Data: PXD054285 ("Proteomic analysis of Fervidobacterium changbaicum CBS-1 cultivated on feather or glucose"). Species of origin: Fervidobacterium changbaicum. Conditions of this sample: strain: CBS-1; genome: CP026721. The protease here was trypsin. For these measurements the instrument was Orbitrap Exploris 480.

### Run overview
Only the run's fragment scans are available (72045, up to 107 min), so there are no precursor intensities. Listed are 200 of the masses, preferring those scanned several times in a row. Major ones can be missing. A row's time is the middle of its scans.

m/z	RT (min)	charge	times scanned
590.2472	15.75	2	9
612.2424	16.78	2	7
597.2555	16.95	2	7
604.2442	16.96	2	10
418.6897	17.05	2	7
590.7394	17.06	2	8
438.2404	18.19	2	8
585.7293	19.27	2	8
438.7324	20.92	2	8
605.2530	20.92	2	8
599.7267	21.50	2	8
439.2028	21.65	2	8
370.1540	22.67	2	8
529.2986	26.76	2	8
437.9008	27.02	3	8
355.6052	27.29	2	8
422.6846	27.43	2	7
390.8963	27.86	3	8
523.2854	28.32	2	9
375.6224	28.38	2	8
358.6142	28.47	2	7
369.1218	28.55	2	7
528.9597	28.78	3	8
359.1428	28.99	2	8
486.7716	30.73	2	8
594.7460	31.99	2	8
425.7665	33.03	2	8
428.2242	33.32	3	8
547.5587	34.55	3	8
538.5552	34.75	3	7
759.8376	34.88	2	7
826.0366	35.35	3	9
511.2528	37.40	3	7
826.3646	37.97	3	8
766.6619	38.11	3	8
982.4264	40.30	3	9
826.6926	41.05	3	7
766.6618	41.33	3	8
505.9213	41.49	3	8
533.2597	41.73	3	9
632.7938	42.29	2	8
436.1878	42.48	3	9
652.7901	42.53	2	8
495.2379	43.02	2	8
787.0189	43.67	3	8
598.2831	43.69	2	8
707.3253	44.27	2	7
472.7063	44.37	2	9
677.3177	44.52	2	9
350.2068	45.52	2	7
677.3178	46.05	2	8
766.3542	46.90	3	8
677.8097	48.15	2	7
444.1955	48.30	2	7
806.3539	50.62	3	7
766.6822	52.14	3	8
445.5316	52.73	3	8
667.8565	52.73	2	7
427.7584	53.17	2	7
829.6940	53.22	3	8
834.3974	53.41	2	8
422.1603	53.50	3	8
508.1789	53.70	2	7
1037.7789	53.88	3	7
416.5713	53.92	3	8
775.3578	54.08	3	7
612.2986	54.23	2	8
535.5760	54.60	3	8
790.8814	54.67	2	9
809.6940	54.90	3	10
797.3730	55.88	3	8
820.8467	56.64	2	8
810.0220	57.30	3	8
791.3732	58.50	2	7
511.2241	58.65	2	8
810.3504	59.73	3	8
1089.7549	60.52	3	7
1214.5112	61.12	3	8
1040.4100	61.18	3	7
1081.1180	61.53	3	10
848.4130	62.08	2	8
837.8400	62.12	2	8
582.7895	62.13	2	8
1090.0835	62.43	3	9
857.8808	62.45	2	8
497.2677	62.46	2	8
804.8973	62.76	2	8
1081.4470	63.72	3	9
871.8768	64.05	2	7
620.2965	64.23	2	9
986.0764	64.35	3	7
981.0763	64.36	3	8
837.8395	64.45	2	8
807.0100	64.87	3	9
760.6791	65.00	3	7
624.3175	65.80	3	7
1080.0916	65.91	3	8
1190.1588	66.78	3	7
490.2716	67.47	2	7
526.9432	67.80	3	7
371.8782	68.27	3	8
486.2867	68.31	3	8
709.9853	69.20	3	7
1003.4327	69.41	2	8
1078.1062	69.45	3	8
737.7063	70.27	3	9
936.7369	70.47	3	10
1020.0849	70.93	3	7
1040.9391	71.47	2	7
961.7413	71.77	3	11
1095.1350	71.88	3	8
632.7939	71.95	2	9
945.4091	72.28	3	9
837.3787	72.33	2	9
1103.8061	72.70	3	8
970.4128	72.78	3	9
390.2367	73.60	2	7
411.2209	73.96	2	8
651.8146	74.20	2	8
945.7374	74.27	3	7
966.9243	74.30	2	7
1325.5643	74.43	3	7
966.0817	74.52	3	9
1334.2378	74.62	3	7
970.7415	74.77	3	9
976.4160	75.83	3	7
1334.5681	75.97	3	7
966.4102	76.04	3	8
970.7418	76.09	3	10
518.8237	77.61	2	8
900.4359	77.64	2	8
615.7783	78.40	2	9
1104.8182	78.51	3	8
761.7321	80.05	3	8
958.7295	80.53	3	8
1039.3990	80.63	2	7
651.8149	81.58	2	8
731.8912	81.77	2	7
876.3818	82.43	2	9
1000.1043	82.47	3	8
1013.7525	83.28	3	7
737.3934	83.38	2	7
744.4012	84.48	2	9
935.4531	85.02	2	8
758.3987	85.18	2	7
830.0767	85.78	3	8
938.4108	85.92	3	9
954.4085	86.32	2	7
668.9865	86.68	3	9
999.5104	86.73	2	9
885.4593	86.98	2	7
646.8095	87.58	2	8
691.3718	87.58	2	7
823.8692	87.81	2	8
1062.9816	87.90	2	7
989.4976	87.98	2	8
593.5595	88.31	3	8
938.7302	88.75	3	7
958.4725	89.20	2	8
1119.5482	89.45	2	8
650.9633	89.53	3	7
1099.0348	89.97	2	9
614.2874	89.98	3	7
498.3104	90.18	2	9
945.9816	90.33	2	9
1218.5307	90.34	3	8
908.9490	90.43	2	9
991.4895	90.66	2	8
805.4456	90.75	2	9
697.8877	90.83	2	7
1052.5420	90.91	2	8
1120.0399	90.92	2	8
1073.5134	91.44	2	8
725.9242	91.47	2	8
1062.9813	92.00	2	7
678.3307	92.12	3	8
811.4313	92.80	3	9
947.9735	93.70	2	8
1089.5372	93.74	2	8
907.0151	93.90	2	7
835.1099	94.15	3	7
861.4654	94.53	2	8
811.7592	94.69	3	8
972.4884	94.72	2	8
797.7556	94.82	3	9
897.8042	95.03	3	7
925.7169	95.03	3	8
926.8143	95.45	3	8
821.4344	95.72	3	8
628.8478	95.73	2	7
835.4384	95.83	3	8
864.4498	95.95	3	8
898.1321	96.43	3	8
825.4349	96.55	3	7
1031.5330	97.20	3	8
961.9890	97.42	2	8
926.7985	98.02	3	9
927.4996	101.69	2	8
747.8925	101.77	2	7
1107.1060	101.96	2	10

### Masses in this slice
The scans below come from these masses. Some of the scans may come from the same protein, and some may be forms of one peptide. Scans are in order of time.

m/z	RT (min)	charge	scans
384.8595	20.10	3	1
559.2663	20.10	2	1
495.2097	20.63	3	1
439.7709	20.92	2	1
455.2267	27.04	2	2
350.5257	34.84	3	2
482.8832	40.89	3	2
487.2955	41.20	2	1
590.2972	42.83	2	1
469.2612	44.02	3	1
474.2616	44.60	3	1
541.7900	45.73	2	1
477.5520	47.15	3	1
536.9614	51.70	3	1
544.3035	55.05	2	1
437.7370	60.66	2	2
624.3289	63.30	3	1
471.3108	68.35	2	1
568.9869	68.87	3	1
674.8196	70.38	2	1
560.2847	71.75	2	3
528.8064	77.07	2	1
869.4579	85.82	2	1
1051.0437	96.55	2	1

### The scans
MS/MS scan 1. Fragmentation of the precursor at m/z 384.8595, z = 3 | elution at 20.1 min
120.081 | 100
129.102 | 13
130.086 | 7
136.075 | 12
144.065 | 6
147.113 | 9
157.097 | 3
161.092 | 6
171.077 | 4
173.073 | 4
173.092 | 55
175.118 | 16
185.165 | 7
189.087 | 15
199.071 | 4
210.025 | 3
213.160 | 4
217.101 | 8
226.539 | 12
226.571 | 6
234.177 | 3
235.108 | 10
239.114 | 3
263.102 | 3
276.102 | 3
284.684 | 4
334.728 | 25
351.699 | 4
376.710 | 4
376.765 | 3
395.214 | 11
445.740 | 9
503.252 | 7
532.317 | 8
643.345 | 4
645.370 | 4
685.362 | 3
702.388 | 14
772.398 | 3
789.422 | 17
Ions assigned:
Imm-F: 120.081
y7: 789.422
int TS: 189.087
y6: 702.388
y1-H2O: 129.102
y7 2+: 395.214
a2: 235.108
y1: 147.113
y8 2+: 445.740
y9 2+: 503.252
y1-NH3: 130.086
int TS-CO: 161.092
int TS-H2O: 171.077
y6 2+: 351.699
y5: 645.370
y6-NH3: 685.362
b2: 263.102
y7-NH3: 772.398
Best hit: FDTSGNLRDK, probability 99%

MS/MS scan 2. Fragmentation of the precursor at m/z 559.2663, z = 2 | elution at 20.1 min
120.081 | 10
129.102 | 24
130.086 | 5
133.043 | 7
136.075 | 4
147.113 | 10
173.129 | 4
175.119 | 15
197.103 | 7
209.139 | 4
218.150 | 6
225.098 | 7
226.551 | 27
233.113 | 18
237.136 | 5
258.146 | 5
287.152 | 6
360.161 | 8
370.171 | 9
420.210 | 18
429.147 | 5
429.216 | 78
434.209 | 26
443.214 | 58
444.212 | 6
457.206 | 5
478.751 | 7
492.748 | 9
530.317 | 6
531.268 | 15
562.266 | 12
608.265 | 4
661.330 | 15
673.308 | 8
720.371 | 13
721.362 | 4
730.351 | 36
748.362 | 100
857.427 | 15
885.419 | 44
Ions assigned:
b6: 748.362
b7 2+: 443.214
b7: 885.419
b6-H2O: 730.351
b7-H2O 2+: 434.209
y2: 233.113
a7: 857.427
b5: 661.330
a6: 720.371
b4: 562.266
Imm-F: 120.081
y3: 370.171
b8 2+: 492.748
int SH-CO: 197.103
int SH: 225.098
b2-NH3: 287.152
int HV: 237.136
y4: 457.206
int HV-CO: 209.139
Best hit: FREEVSHVD, probability 99%

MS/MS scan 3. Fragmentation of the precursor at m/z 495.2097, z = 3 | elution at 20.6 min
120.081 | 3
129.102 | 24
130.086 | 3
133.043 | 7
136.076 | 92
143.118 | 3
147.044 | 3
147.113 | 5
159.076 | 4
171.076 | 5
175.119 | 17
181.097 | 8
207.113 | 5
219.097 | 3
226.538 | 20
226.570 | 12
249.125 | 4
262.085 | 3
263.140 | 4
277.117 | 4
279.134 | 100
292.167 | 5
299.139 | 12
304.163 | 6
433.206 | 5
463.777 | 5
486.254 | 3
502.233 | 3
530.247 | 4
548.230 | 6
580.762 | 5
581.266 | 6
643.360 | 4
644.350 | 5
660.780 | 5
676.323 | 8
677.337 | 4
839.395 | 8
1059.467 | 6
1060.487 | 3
Ions assigned:
Imm-Y: 136.076
y1: 175.119
y6: 839.395
y5: 676.323
Imm-C(cam): 133.043
y8: 1059.467
y2: 304.163
y9 2+ M+1: 581.266
y4: 548.230
y10 2+: 660.780
y9 2+: 580.762
y3: 433.206
y8 2+: 530.247
Best hit: YC(+57.02)TGYYKDEER, probability 99%

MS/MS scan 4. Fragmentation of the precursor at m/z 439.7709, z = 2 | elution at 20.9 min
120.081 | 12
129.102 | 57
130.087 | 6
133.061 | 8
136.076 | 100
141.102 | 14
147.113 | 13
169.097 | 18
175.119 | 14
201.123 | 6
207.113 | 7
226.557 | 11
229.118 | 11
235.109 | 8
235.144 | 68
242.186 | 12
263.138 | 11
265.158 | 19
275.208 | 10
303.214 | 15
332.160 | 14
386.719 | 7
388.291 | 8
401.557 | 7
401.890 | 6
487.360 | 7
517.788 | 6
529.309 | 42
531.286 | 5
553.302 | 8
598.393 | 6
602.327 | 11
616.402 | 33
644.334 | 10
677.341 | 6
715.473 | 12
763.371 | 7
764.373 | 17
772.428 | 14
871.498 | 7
Ions assigned:
Imm-Y: 136.076
a2: 235.144
y1-H2O: 129.102
y5: 616.402
y1: 147.113
int LK: 242.186
y6: 715.473
int VE: 229.118
b2: 263.138
y2: 275.208
y3: 388.291
y4: 487.360
y5-H2O: 598.393
y1-NH3: 130.087
int VE-CO: 201.123
Best hit: YVEVLKK, probability 99%
Apparently also in the isolation window: IPAYVKDPEKR (3+), giving y1 175.119, y2 303.214, y4 529.309, y5 644.334, y6 772.428, y7 871.498

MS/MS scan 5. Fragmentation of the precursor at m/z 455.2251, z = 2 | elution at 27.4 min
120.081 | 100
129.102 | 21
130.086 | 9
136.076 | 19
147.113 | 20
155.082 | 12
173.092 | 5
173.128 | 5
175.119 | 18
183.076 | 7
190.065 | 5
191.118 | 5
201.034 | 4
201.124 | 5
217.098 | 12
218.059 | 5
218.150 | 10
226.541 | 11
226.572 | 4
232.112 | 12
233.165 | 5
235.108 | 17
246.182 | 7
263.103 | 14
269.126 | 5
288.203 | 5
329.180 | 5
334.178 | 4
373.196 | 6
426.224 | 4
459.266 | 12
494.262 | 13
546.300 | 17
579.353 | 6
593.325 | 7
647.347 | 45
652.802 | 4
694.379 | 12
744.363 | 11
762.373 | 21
Compared with scan 1, the neutral mass is about 243.12 Da lighter. Shared peaks include scan 1's b2. Moved by the same mass: scan 1's y6 to 459.266 (y4 here), y7 to 546.300 (y5 here).
Ions assigned:
Imm-F: 120.081
y6: 647.347
y7: 762.373
y1: 175.119
y5: 546.300
a2: 235.108
b2: 263.103
y4: 459.266
y7-H2O: 744.363
y2: 288.203
Best hit: FDTSGNLR, probability 99%

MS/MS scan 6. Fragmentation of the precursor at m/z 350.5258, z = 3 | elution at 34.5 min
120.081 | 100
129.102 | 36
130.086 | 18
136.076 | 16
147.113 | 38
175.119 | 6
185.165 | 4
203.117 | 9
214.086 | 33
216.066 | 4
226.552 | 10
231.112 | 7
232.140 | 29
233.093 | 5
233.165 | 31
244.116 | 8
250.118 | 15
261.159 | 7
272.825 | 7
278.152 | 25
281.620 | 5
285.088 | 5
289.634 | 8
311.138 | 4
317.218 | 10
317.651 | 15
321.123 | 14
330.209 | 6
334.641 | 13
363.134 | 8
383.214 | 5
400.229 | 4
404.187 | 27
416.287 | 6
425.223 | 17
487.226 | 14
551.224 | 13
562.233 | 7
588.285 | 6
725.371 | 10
Ions assigned:
Imm-F: 120.081
y1: 147.113
y1-H2O: 129.102
y1-NH3: 130.086
y3: 317.218
y6 2+: 330.209
y4: 416.287
Best hit: NEFDKVGLK, probability 99%

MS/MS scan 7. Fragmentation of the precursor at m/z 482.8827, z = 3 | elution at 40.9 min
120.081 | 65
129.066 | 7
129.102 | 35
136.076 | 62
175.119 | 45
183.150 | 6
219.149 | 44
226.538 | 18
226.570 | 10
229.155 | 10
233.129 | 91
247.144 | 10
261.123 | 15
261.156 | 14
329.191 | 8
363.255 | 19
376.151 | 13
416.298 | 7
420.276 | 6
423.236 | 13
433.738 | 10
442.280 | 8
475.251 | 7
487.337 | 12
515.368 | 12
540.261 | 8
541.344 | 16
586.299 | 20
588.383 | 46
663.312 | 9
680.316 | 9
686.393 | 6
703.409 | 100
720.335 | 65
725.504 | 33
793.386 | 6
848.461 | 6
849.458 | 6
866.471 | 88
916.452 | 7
Ions assigned:
Imm-F: 120.081
Imm-Y: 136.076
y1: 175.119
y4: 586.299
y3: 423.236
y8 2+: 540.261
y7: 916.452
Best hit: M(+15.99)GYYSDKYFTR, probability 99%
Apparently also in the isolation window: KHNDANILVLPGR (3+), giving y3 329.191, y4 442.280, y5 541.344, b6 680.316

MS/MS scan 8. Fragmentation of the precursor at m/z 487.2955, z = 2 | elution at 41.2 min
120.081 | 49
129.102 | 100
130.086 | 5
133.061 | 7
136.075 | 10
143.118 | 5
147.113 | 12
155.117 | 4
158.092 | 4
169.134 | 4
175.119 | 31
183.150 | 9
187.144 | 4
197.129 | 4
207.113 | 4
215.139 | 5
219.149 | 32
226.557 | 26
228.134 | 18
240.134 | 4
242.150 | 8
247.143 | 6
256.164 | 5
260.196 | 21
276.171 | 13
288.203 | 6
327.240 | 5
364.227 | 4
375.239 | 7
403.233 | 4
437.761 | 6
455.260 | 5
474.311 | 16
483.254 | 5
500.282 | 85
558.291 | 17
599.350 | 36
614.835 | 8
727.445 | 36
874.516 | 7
Ions assigned:
y4: 500.282
Imm-F: 120.081
y5: 599.350
y6: 727.445
a2: 219.149
y1: 175.119
b4: 474.311
int FK: 276.171
b3: 375.239
y7: 874.516
b2: 247.143
y7 2+: 437.761
y4-NH3: 483.254
y6 2+: 364.227
y1-NH3: 158.092
int VP: 197.129
int VP-CO: 169.134
y3: 403.233
Best hit: VFKVPIDR, probability 99%

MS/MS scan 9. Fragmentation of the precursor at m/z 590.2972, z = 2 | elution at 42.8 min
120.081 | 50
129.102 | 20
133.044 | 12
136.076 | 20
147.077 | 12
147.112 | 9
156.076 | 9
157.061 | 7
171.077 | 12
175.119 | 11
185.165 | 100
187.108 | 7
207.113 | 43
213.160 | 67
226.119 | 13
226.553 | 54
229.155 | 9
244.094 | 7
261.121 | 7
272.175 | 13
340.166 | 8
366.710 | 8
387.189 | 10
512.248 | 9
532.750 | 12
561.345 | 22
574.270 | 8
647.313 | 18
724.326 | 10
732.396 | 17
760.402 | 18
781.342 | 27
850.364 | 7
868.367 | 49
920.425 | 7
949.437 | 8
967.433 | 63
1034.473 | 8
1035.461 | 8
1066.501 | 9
Ions assigned:
a2: 185.165
b2: 213.160
y9: 967.433
Imm-F: 120.081
y8: 868.367
y7: 781.342
y1-H2O: 129.102
y6: 724.326
y3-H2O: 387.189
y10: 1066.501
y1: 147.112
y9-H2O: 949.437
int VS: 187.108
y8-H2O: 850.364
Best hit: IVVSGGFDEEK, probability 99%

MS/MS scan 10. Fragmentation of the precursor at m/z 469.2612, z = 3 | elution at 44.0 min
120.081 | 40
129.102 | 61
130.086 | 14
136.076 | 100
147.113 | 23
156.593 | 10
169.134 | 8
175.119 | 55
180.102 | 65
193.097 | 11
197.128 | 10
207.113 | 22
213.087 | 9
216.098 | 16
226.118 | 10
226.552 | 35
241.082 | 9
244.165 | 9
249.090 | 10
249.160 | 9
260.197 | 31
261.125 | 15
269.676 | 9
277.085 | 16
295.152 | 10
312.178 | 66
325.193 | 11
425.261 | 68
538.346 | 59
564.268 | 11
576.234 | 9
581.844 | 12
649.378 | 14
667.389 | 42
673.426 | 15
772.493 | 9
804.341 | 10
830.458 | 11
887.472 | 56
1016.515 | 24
Compared with scan 6, this peptide measures about 356.21 Da heavier. Shared peaks include that scan's y1. Moved by the same mass: scan 6's y3 to 673.426 (y6 here), y4 to 772.493 (y7 here).
Ions assigned:
y1-H2O: 129.102
Imm-F: 120.081
y2: 260.197
y1: 147.113
a2: 216.098
y6: 673.426
y1-NH3: 130.086
y10 2+: 581.844
y7: 772.493
Best hit: NEFDKVGLKDLK, probability 90%

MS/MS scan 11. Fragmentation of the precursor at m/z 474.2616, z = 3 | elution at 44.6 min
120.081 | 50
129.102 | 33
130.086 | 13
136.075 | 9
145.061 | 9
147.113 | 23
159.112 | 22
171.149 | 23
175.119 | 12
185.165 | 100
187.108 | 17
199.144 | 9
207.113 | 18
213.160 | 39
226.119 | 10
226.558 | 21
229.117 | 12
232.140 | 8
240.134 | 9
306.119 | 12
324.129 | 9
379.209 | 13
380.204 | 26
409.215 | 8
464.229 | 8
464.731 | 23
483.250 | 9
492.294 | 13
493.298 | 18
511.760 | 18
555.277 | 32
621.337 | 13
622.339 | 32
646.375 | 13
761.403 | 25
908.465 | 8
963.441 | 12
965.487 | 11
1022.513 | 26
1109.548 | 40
Compared with scan 9, this peptide measures about 241.18 Da heavier. Shared peaks include scan 9's b2 and y1. Moved by the same mass: that scan's y7 to 1022.513 (y9 here), y8 to 1109.548 (y10 here).
Ions assigned:
a2: 185.165
Imm-F: 120.081
y10: 1109.548
b2: 213.160
y1-H2O: 129.102
y10 2+: 555.277
y9: 1022.513
y6: 761.403
y1: 147.113
int VV-CO: 171.149
int VS-CO: 159.112
y9 2+: 511.760
int VS: 187.108
y1-NH3: 130.086
y5: 646.375
y8: 965.487
y8 2+: 483.250
int SG: 145.061
int VV: 199.144
y7: 908.465
Best hit: IVVSGGFDEEKIK, probability 99%

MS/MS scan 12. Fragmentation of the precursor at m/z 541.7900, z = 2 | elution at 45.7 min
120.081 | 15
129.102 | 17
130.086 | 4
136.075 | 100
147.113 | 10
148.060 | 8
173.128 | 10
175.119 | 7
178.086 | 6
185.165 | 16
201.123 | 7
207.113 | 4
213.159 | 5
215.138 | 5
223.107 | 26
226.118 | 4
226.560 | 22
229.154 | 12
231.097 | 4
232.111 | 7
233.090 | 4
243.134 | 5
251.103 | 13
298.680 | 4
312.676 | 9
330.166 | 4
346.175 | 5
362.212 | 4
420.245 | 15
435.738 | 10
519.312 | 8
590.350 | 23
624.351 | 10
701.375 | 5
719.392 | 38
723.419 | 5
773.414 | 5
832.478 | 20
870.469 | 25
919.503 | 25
Ions assigned:
Imm-Y: 136.075
y7: 719.392
a2: 223.107
y9: 919.503
y6: 590.350
y8: 832.478
y1-H2O: 129.102
y4: 420.245
b2: 251.103
y2-NH3: 229.154
int SI-CO: 173.128
y1: 147.113
y5: 519.312
int SI: 201.123
b3-H2O: 346.175
int IE-CO: 215.138
int IE: 243.134
y7-H2O: 701.375
y1-NH3: 130.086
b2-H2O: 233.090
int SIE: 330.166
Best hit: YSIEAVSSVK, probability 99%

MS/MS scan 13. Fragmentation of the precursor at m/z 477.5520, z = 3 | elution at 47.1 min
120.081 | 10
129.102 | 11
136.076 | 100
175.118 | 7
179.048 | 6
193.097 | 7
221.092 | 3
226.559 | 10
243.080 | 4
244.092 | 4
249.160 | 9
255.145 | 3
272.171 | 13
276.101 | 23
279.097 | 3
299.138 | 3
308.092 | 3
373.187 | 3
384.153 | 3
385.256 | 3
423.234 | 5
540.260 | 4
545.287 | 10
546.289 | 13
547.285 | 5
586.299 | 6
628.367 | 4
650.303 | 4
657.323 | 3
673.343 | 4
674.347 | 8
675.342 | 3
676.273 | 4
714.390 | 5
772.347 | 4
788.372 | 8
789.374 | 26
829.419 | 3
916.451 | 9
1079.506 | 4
Relative to scan 7, this peptide measures about 15.99 Da lighter. The peaks in common include that scan's y1, y3, y4, y7 and y8 2+.
Ions assigned:
Imm-Y: 136.076
Imm-F: 120.081
y7: 916.451
int GY-CO: 193.097
y1: 175.118
y4: 586.299
y3: 423.234
y5: 714.390
y8: 1079.506
y8 2+: 540.260
y10 2+: 650.303
int GYY: 384.153
y6: 829.419
int GY: 221.092
Best hit: MGYYSDKYFTR, probability 99%

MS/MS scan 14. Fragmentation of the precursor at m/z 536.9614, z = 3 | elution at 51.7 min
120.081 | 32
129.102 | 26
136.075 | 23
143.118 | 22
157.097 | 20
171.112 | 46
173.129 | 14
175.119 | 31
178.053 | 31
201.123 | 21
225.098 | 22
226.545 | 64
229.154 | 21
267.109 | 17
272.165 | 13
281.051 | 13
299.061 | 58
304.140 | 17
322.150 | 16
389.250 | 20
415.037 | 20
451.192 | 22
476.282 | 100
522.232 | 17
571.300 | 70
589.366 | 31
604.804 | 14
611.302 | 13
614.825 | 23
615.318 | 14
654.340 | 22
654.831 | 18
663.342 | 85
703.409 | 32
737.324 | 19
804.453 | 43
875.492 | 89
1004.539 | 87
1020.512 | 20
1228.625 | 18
Ions assigned:
y4: 476.282
y8: 875.492
y9: 1004.539
y12 2+: 663.342
y10 2+: 571.300
b2: 171.112
y7: 804.453
y6: 703.409
y5: 589.366
y1: 175.119
a2: 143.118
int PSHE: 451.192
y12-H2O 2+: 654.340
int SH: 225.098
int IS: 201.123
b10: 1020.512
y3: 389.250
y12-NH3 2+: 654.831
y11: 1228.625
int PSH-H2O: 304.140
int HE: 267.109
int PSHEA: 522.232
int PSH: 322.150
int IS-CO: 173.129
Best hit: LGIPSHEATNISLTR, probability 99%

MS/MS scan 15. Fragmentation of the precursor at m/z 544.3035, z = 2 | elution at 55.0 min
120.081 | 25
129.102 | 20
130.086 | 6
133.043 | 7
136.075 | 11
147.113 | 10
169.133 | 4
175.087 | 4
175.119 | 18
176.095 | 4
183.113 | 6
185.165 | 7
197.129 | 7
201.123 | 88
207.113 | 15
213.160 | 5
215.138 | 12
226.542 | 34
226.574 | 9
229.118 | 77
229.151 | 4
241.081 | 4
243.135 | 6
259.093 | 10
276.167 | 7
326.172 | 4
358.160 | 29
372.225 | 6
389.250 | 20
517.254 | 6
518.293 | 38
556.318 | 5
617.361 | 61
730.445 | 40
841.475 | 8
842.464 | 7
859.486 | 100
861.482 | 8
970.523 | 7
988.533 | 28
Ions assigned:
y7: 859.486
a2: 201.123
b2: 229.118
y5: 617.361
y6: 730.445
y4: 518.293
b3: 358.160
y8: 988.533
y3: 389.250
y1: 175.119
int LT: 215.138
int EE: 259.093
y7-H2O: 841.475
y8-H2O: 970.523
int LT-H2O: 197.129
y2: 276.167
int IV-CO: 185.165
y7-NH3: 842.464
int EI: 243.135
y3-NH3: 372.225
int IV: 213.160
int EE-H2O: 241.081
Best hit: VEEIVELTR, probability 99%

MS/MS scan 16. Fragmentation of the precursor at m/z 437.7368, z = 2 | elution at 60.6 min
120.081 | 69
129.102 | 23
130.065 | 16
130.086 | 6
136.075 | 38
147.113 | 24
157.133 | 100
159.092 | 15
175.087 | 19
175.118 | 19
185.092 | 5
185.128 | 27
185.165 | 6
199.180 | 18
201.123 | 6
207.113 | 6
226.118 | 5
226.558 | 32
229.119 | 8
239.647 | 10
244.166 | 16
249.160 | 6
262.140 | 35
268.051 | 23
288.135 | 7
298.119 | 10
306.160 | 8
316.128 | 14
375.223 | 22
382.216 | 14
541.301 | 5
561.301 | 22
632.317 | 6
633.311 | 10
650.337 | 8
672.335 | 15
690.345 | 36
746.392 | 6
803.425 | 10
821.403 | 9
Ions assigned:
a2: 157.133
y5: 690.345
y2: 262.140
b2: 185.128
y1: 147.113
y1-H2O: 129.102
y4: 561.301
y3: 375.223
y5-H2O: 672.335
Imm-W: 159.092
int EW: 316.128
int EW-H2O: 298.119
y6: 803.425
int LD: 229.119
int EW-CO: 288.135
y1-NH3: 130.086
int LD-CO: 201.123
Best hit: ALEWLDK, probability 99%

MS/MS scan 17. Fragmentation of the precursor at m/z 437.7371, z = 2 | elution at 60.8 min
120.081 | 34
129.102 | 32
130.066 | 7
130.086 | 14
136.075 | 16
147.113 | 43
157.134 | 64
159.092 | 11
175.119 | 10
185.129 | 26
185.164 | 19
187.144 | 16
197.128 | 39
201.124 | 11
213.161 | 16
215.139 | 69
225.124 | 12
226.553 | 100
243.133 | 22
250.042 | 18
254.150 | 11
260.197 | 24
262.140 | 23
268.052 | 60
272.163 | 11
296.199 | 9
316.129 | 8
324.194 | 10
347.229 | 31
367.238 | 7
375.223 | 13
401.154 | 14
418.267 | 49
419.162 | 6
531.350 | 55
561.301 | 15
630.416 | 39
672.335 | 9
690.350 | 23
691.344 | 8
The same precursor as scan 16 and at about the same time. The peaks in common include scan 16's b2, y1, y2, y3, y4 and y5.
Ions assigned:
a2: 157.134
y1: 147.113
y1-H2O: 129.102
b2: 185.129
y2: 262.140
y5: 690.350
y4: 561.301
y1-NH3: 130.086
y3: 375.223
Imm-W: 159.092
y5-H2O: 672.335
Best hit: ALEWLDK, probability 99%
Apparently also in the isolation window: ELVLASLK (2+), giving b2 243.133, y2 260.197, y3 347.229, y4 418.267, y5 531.350, y6 630.416

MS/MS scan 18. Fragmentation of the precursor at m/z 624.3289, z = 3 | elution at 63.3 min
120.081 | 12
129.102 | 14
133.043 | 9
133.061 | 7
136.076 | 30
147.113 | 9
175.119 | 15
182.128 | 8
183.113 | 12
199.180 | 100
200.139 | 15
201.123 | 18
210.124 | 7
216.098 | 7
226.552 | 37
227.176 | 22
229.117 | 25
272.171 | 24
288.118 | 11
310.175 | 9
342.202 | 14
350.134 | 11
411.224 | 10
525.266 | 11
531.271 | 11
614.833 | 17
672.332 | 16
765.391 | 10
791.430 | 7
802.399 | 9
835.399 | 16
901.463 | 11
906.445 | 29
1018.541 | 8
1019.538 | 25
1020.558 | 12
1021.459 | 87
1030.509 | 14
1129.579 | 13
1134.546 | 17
Ions assigned:
b2: 229.117
a2: 201.123
y2-H2O: 200.139
b3: 342.202
y9: 1030.509
y1-H2O: 129.102
y10: 1129.579
y8: 901.463
y14 2+: 765.391
y7: 802.399
y1: 147.113
Imm-C(cam): 133.043
Best hit: IDITADIVEVNGRPC(+57.02)AK, probability 90%

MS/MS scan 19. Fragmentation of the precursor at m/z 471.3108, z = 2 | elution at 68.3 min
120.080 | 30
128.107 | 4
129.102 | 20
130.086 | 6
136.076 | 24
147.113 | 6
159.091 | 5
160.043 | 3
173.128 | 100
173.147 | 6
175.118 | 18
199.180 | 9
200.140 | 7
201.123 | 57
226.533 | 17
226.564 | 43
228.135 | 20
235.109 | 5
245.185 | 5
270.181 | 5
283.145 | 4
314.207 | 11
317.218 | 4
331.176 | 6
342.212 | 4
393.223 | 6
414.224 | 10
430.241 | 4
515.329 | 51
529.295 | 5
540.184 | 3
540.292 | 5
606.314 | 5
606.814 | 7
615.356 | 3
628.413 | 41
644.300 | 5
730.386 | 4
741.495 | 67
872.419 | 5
Ions assigned:
a2: 173.128
y7: 741.495
b2: 201.123
y5: 515.329
y6: 628.413
y1: 175.118
b3: 314.207
int LGV: 270.181
y3-NH3: 342.212
Best hit: TVLLGVIAR, probability 98%

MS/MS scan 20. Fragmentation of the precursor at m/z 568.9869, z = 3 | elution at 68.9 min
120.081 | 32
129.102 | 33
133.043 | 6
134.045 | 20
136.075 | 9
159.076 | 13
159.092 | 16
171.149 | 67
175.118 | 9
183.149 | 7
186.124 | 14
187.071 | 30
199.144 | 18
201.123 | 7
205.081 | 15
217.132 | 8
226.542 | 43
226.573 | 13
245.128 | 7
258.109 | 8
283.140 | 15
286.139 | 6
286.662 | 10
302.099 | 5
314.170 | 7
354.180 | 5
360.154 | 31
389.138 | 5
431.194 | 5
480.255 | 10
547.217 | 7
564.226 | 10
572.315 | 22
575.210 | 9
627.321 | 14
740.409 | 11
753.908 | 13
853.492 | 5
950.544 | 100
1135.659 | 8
Ions assigned:
y8: 950.544
a2: 171.149
Imm-F: 120.081
int DA: 187.071
b2: 199.144
int GK: 186.124
y14 2+: 753.908
int SA: 159.076
y6: 740.409
y4: 480.255
y1: 175.118
int DAA: 258.109
y10: 1135.659
b3: 314.170
int VDA: 286.139
y7: 853.492
Best hit: VVDAANGKPILFFSAR, probability 99%

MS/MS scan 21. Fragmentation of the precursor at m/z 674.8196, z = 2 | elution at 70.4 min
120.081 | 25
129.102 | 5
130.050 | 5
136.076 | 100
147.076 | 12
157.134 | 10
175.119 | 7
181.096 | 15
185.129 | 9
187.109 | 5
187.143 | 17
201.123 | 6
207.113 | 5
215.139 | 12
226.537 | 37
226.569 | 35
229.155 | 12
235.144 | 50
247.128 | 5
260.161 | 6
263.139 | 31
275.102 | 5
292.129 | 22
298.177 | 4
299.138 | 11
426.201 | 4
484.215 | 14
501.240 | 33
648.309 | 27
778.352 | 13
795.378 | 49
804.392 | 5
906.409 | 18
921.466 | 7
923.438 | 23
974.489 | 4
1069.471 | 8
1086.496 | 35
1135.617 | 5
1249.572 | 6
Ions assigned:
Imm-Y: 136.076
a2: 235.144
y6: 795.378
y8: 1086.496
y4: 501.240
b2: 263.139
y5: 648.309
Imm-F: 120.081
y7: 923.438
int YQ: 292.129
y7-NH3: 906.409
y4-NH3: 484.215
y6-NH3: 778.352
y8-NH3: 1069.471
y9: 1249.572
b3: 426.201
Best hit: VYYQFFPRDN, probability 99%

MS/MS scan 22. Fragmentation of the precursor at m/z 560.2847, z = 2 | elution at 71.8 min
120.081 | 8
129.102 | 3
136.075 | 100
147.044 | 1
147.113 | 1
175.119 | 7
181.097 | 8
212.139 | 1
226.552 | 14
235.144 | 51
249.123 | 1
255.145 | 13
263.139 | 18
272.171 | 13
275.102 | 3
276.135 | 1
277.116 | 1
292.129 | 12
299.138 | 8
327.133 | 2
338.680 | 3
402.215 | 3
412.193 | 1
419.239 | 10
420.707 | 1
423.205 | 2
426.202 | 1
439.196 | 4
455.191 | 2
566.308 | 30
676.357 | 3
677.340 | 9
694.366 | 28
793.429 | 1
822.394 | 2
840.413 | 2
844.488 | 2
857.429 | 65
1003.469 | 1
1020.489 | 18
Compared with scan 21, this peptide measures about 229.07 Da lighter. Recurring here: that scan's b2 and b3. Moved by the same mass: that scan's y4 to 272.171 (y2 here), y5 to 419.239 (y3 here), y6 to 566.308 (y4 here), y7 to 694.366 (y5 here), y8 to 857.429 (y6 here).
Ions assigned:
Imm-Y: 136.075
y6: 857.429
a2: 235.144
y4: 566.308
y5: 694.366
y7: 1020.489
b2: 263.139
y2-NH3: 255.145
y2: 272.171
int YQ: 292.129
y3: 419.239
y5-NH3: 677.340
Imm-F: 120.081
int YY-CO: 299.138
y1: 175.119
int YQF: 439.196
y3-NH3: 402.215
int YYQ: 455.191
int YY: 327.133
int QFF: 423.205
int QF: 276.135
y6-NH3 2+: 420.707
b3: 426.202
y7-NH3: 1003.469
Best hit: VYYQFFPR, probability 99%

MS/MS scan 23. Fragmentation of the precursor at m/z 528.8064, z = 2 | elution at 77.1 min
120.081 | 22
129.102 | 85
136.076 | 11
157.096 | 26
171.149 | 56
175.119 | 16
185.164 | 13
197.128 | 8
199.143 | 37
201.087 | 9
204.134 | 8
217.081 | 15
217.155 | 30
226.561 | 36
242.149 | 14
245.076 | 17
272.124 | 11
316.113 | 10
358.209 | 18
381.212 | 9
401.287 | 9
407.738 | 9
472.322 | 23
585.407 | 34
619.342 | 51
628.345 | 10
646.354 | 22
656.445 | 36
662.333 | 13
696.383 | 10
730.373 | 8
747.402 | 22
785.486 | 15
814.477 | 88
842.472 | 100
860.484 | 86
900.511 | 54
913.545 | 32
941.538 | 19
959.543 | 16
Ions assigned:
a2: 129.102
y8: 900.511
y6: 656.445
y5: 585.407
b2: 157.096
y4: 472.322
y1: 175.119
y7: 785.486
b3: 272.124
int DEA: 316.113
y3: 401.287
Best hit: GVDEALAILR, probability 99%

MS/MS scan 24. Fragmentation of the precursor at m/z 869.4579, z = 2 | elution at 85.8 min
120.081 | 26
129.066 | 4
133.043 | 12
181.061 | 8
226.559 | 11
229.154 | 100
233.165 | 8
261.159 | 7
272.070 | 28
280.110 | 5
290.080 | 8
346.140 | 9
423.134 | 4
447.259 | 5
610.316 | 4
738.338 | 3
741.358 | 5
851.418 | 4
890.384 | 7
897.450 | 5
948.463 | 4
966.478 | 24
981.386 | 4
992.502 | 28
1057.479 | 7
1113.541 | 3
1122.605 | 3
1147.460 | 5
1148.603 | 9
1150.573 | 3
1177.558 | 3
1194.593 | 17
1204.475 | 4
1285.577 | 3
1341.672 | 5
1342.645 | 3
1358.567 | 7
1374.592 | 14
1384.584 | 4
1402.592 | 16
Ions assigned:
y10: 992.502
Imm-F: 120.081
y12: 1148.603
a2: 233.165
b2: 261.159
y5: 447.259
y6: 610.316
Best hit: LFESLGVPADVYGVGSK, probability 90%

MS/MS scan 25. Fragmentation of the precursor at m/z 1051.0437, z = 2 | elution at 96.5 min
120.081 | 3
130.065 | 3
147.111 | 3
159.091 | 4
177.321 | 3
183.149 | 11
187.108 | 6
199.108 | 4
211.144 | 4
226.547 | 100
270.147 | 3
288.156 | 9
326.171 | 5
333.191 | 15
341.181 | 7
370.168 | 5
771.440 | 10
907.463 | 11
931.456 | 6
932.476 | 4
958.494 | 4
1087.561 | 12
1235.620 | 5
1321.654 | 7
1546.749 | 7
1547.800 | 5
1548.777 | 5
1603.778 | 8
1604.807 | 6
Ions assigned:
y2: 333.191
y9: 1087.561
y16 2+: 907.463
y6: 771.440
b3: 288.156
y14: 1603.778
y13: 1546.749
y11: 1321.654
y7: 931.456
b2: 187.108
int GPQS: 370.168
Imm-W: 159.091
b3-H2O: 270.147
Imm-F: 120.081
y1: 147.111
Best hit: SVTPIGPQSFGVC(+57.02)PELVWK, probability 99%

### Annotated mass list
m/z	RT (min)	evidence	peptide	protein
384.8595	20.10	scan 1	FDTSGNLRDK	nicotinate phosphoribosyltransferase (A0ABX5QU74)
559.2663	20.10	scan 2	FREEVSHVD	TIGR00374 family protein (A0AAE5XCY8)
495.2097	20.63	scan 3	YC(+57.02)TGYYKDEER	nicotinate phosphoribosyltransferase (A0ABX5QU74)
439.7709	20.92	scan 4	YVEVLKK	nicotinate phosphoribosyltransferase (A0ABX5QU74)
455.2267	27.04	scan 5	FDTSGNLR	nicotinate phosphoribosyltransferase (A0ABX5QU74)
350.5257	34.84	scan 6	NEFDKVGLK	nicotinate phosphoribosyltransferase (A0ABX5QU74)
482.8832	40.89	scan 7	M(+15.99)GYYSDKYFTR	nicotinate phosphoribosyltransferase (A0ABX5QU74)
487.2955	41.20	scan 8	VFKVPIDR	nicotinate phosphoribosyltransferase (A0ABX5QU74)
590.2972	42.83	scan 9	IVVSGGFDEEK	nicotinate phosphoribosyltransferase (A0ABX5QU74)
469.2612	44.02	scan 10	NEFDKVGLKDLK	nicotinate phosphoribosyltransferase (A0ABX5QU74)
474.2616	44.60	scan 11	IVVSGGFDEEKIK	nicotinate phosphoribosyltransferase (A0ABX5QU74)
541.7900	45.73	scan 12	YSIEAVSSVK	TIGR00374 family protein (A0AAE5XCY8)
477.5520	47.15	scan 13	MGYYSDKYFTR	nicotinate phosphoribosyltransferase (A0ABX5QU74)
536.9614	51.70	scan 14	LGIPSHEATNISLTR	TIGR00374 family protein (A0AAE5XCY8)
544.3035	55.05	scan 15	VEEIVELTR	nicotinate phosphoribosyltransferase (A0ABX5QU74)
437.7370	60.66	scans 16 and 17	ALEWLDK	TIGR00374 family protein (A0AAE5XCY8)
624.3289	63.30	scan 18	IDITADIVEVNGRPC(+57.02)AK	nicotinate phosphoribosyltransferase (A0ABX5QU74)
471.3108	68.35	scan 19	TVLLGVIAR	nicotinate phosphoribosyltransferase (A0ABX5QU74)
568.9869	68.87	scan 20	VVDAANGKPILFFSAR	nicotinate phosphoribosyltransferase (A0ABX5QU74)
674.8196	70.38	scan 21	VYYQFFPRDN	nicotinate phosphoribosyltransferase (A0ABX5QU74)
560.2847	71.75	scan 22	VYYQFFPR	nicotinate phosphoribosyltransferase (A0ABX5QU74)
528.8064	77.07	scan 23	GVDEALAILR	nicotinate phosphoribosyltransferase (A0ABX5QU74)
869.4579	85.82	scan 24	LFESLGVPADVYGVGSK	nicotinate phosphoribosyltransferase (A0ABX5QU74)
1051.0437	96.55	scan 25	SVTPIGPQSFGVC(+57.02)PELVWK	nicotinate phosphoribosyltransferase (A0ABX5QU74)

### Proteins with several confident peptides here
- Scans 1, 3, 4, 5, 6, 7, 8, 9, 10, 11, 13, 15, 18, 19, 20, 21, 22, 23, 24 and 25: 19 peptides of nicotinate phosphoribosyltransferase (CBS1_02950, A0ABX5QU74). These scans cover residues 8-15, 18-35, 42-51, 56-76, 100-108, 160-168, 179-194, 315-343, 346-387 and 393-409 of its 430 residues.
- Scans 2, 12, 14, 16 and 17: 4 peptides of TIGR00374 family protein (CBS1_10065, A0AAE5XCY8). These scans cover residues 110-124, 203-209, 245-254 and 329-337 of its 354 residues.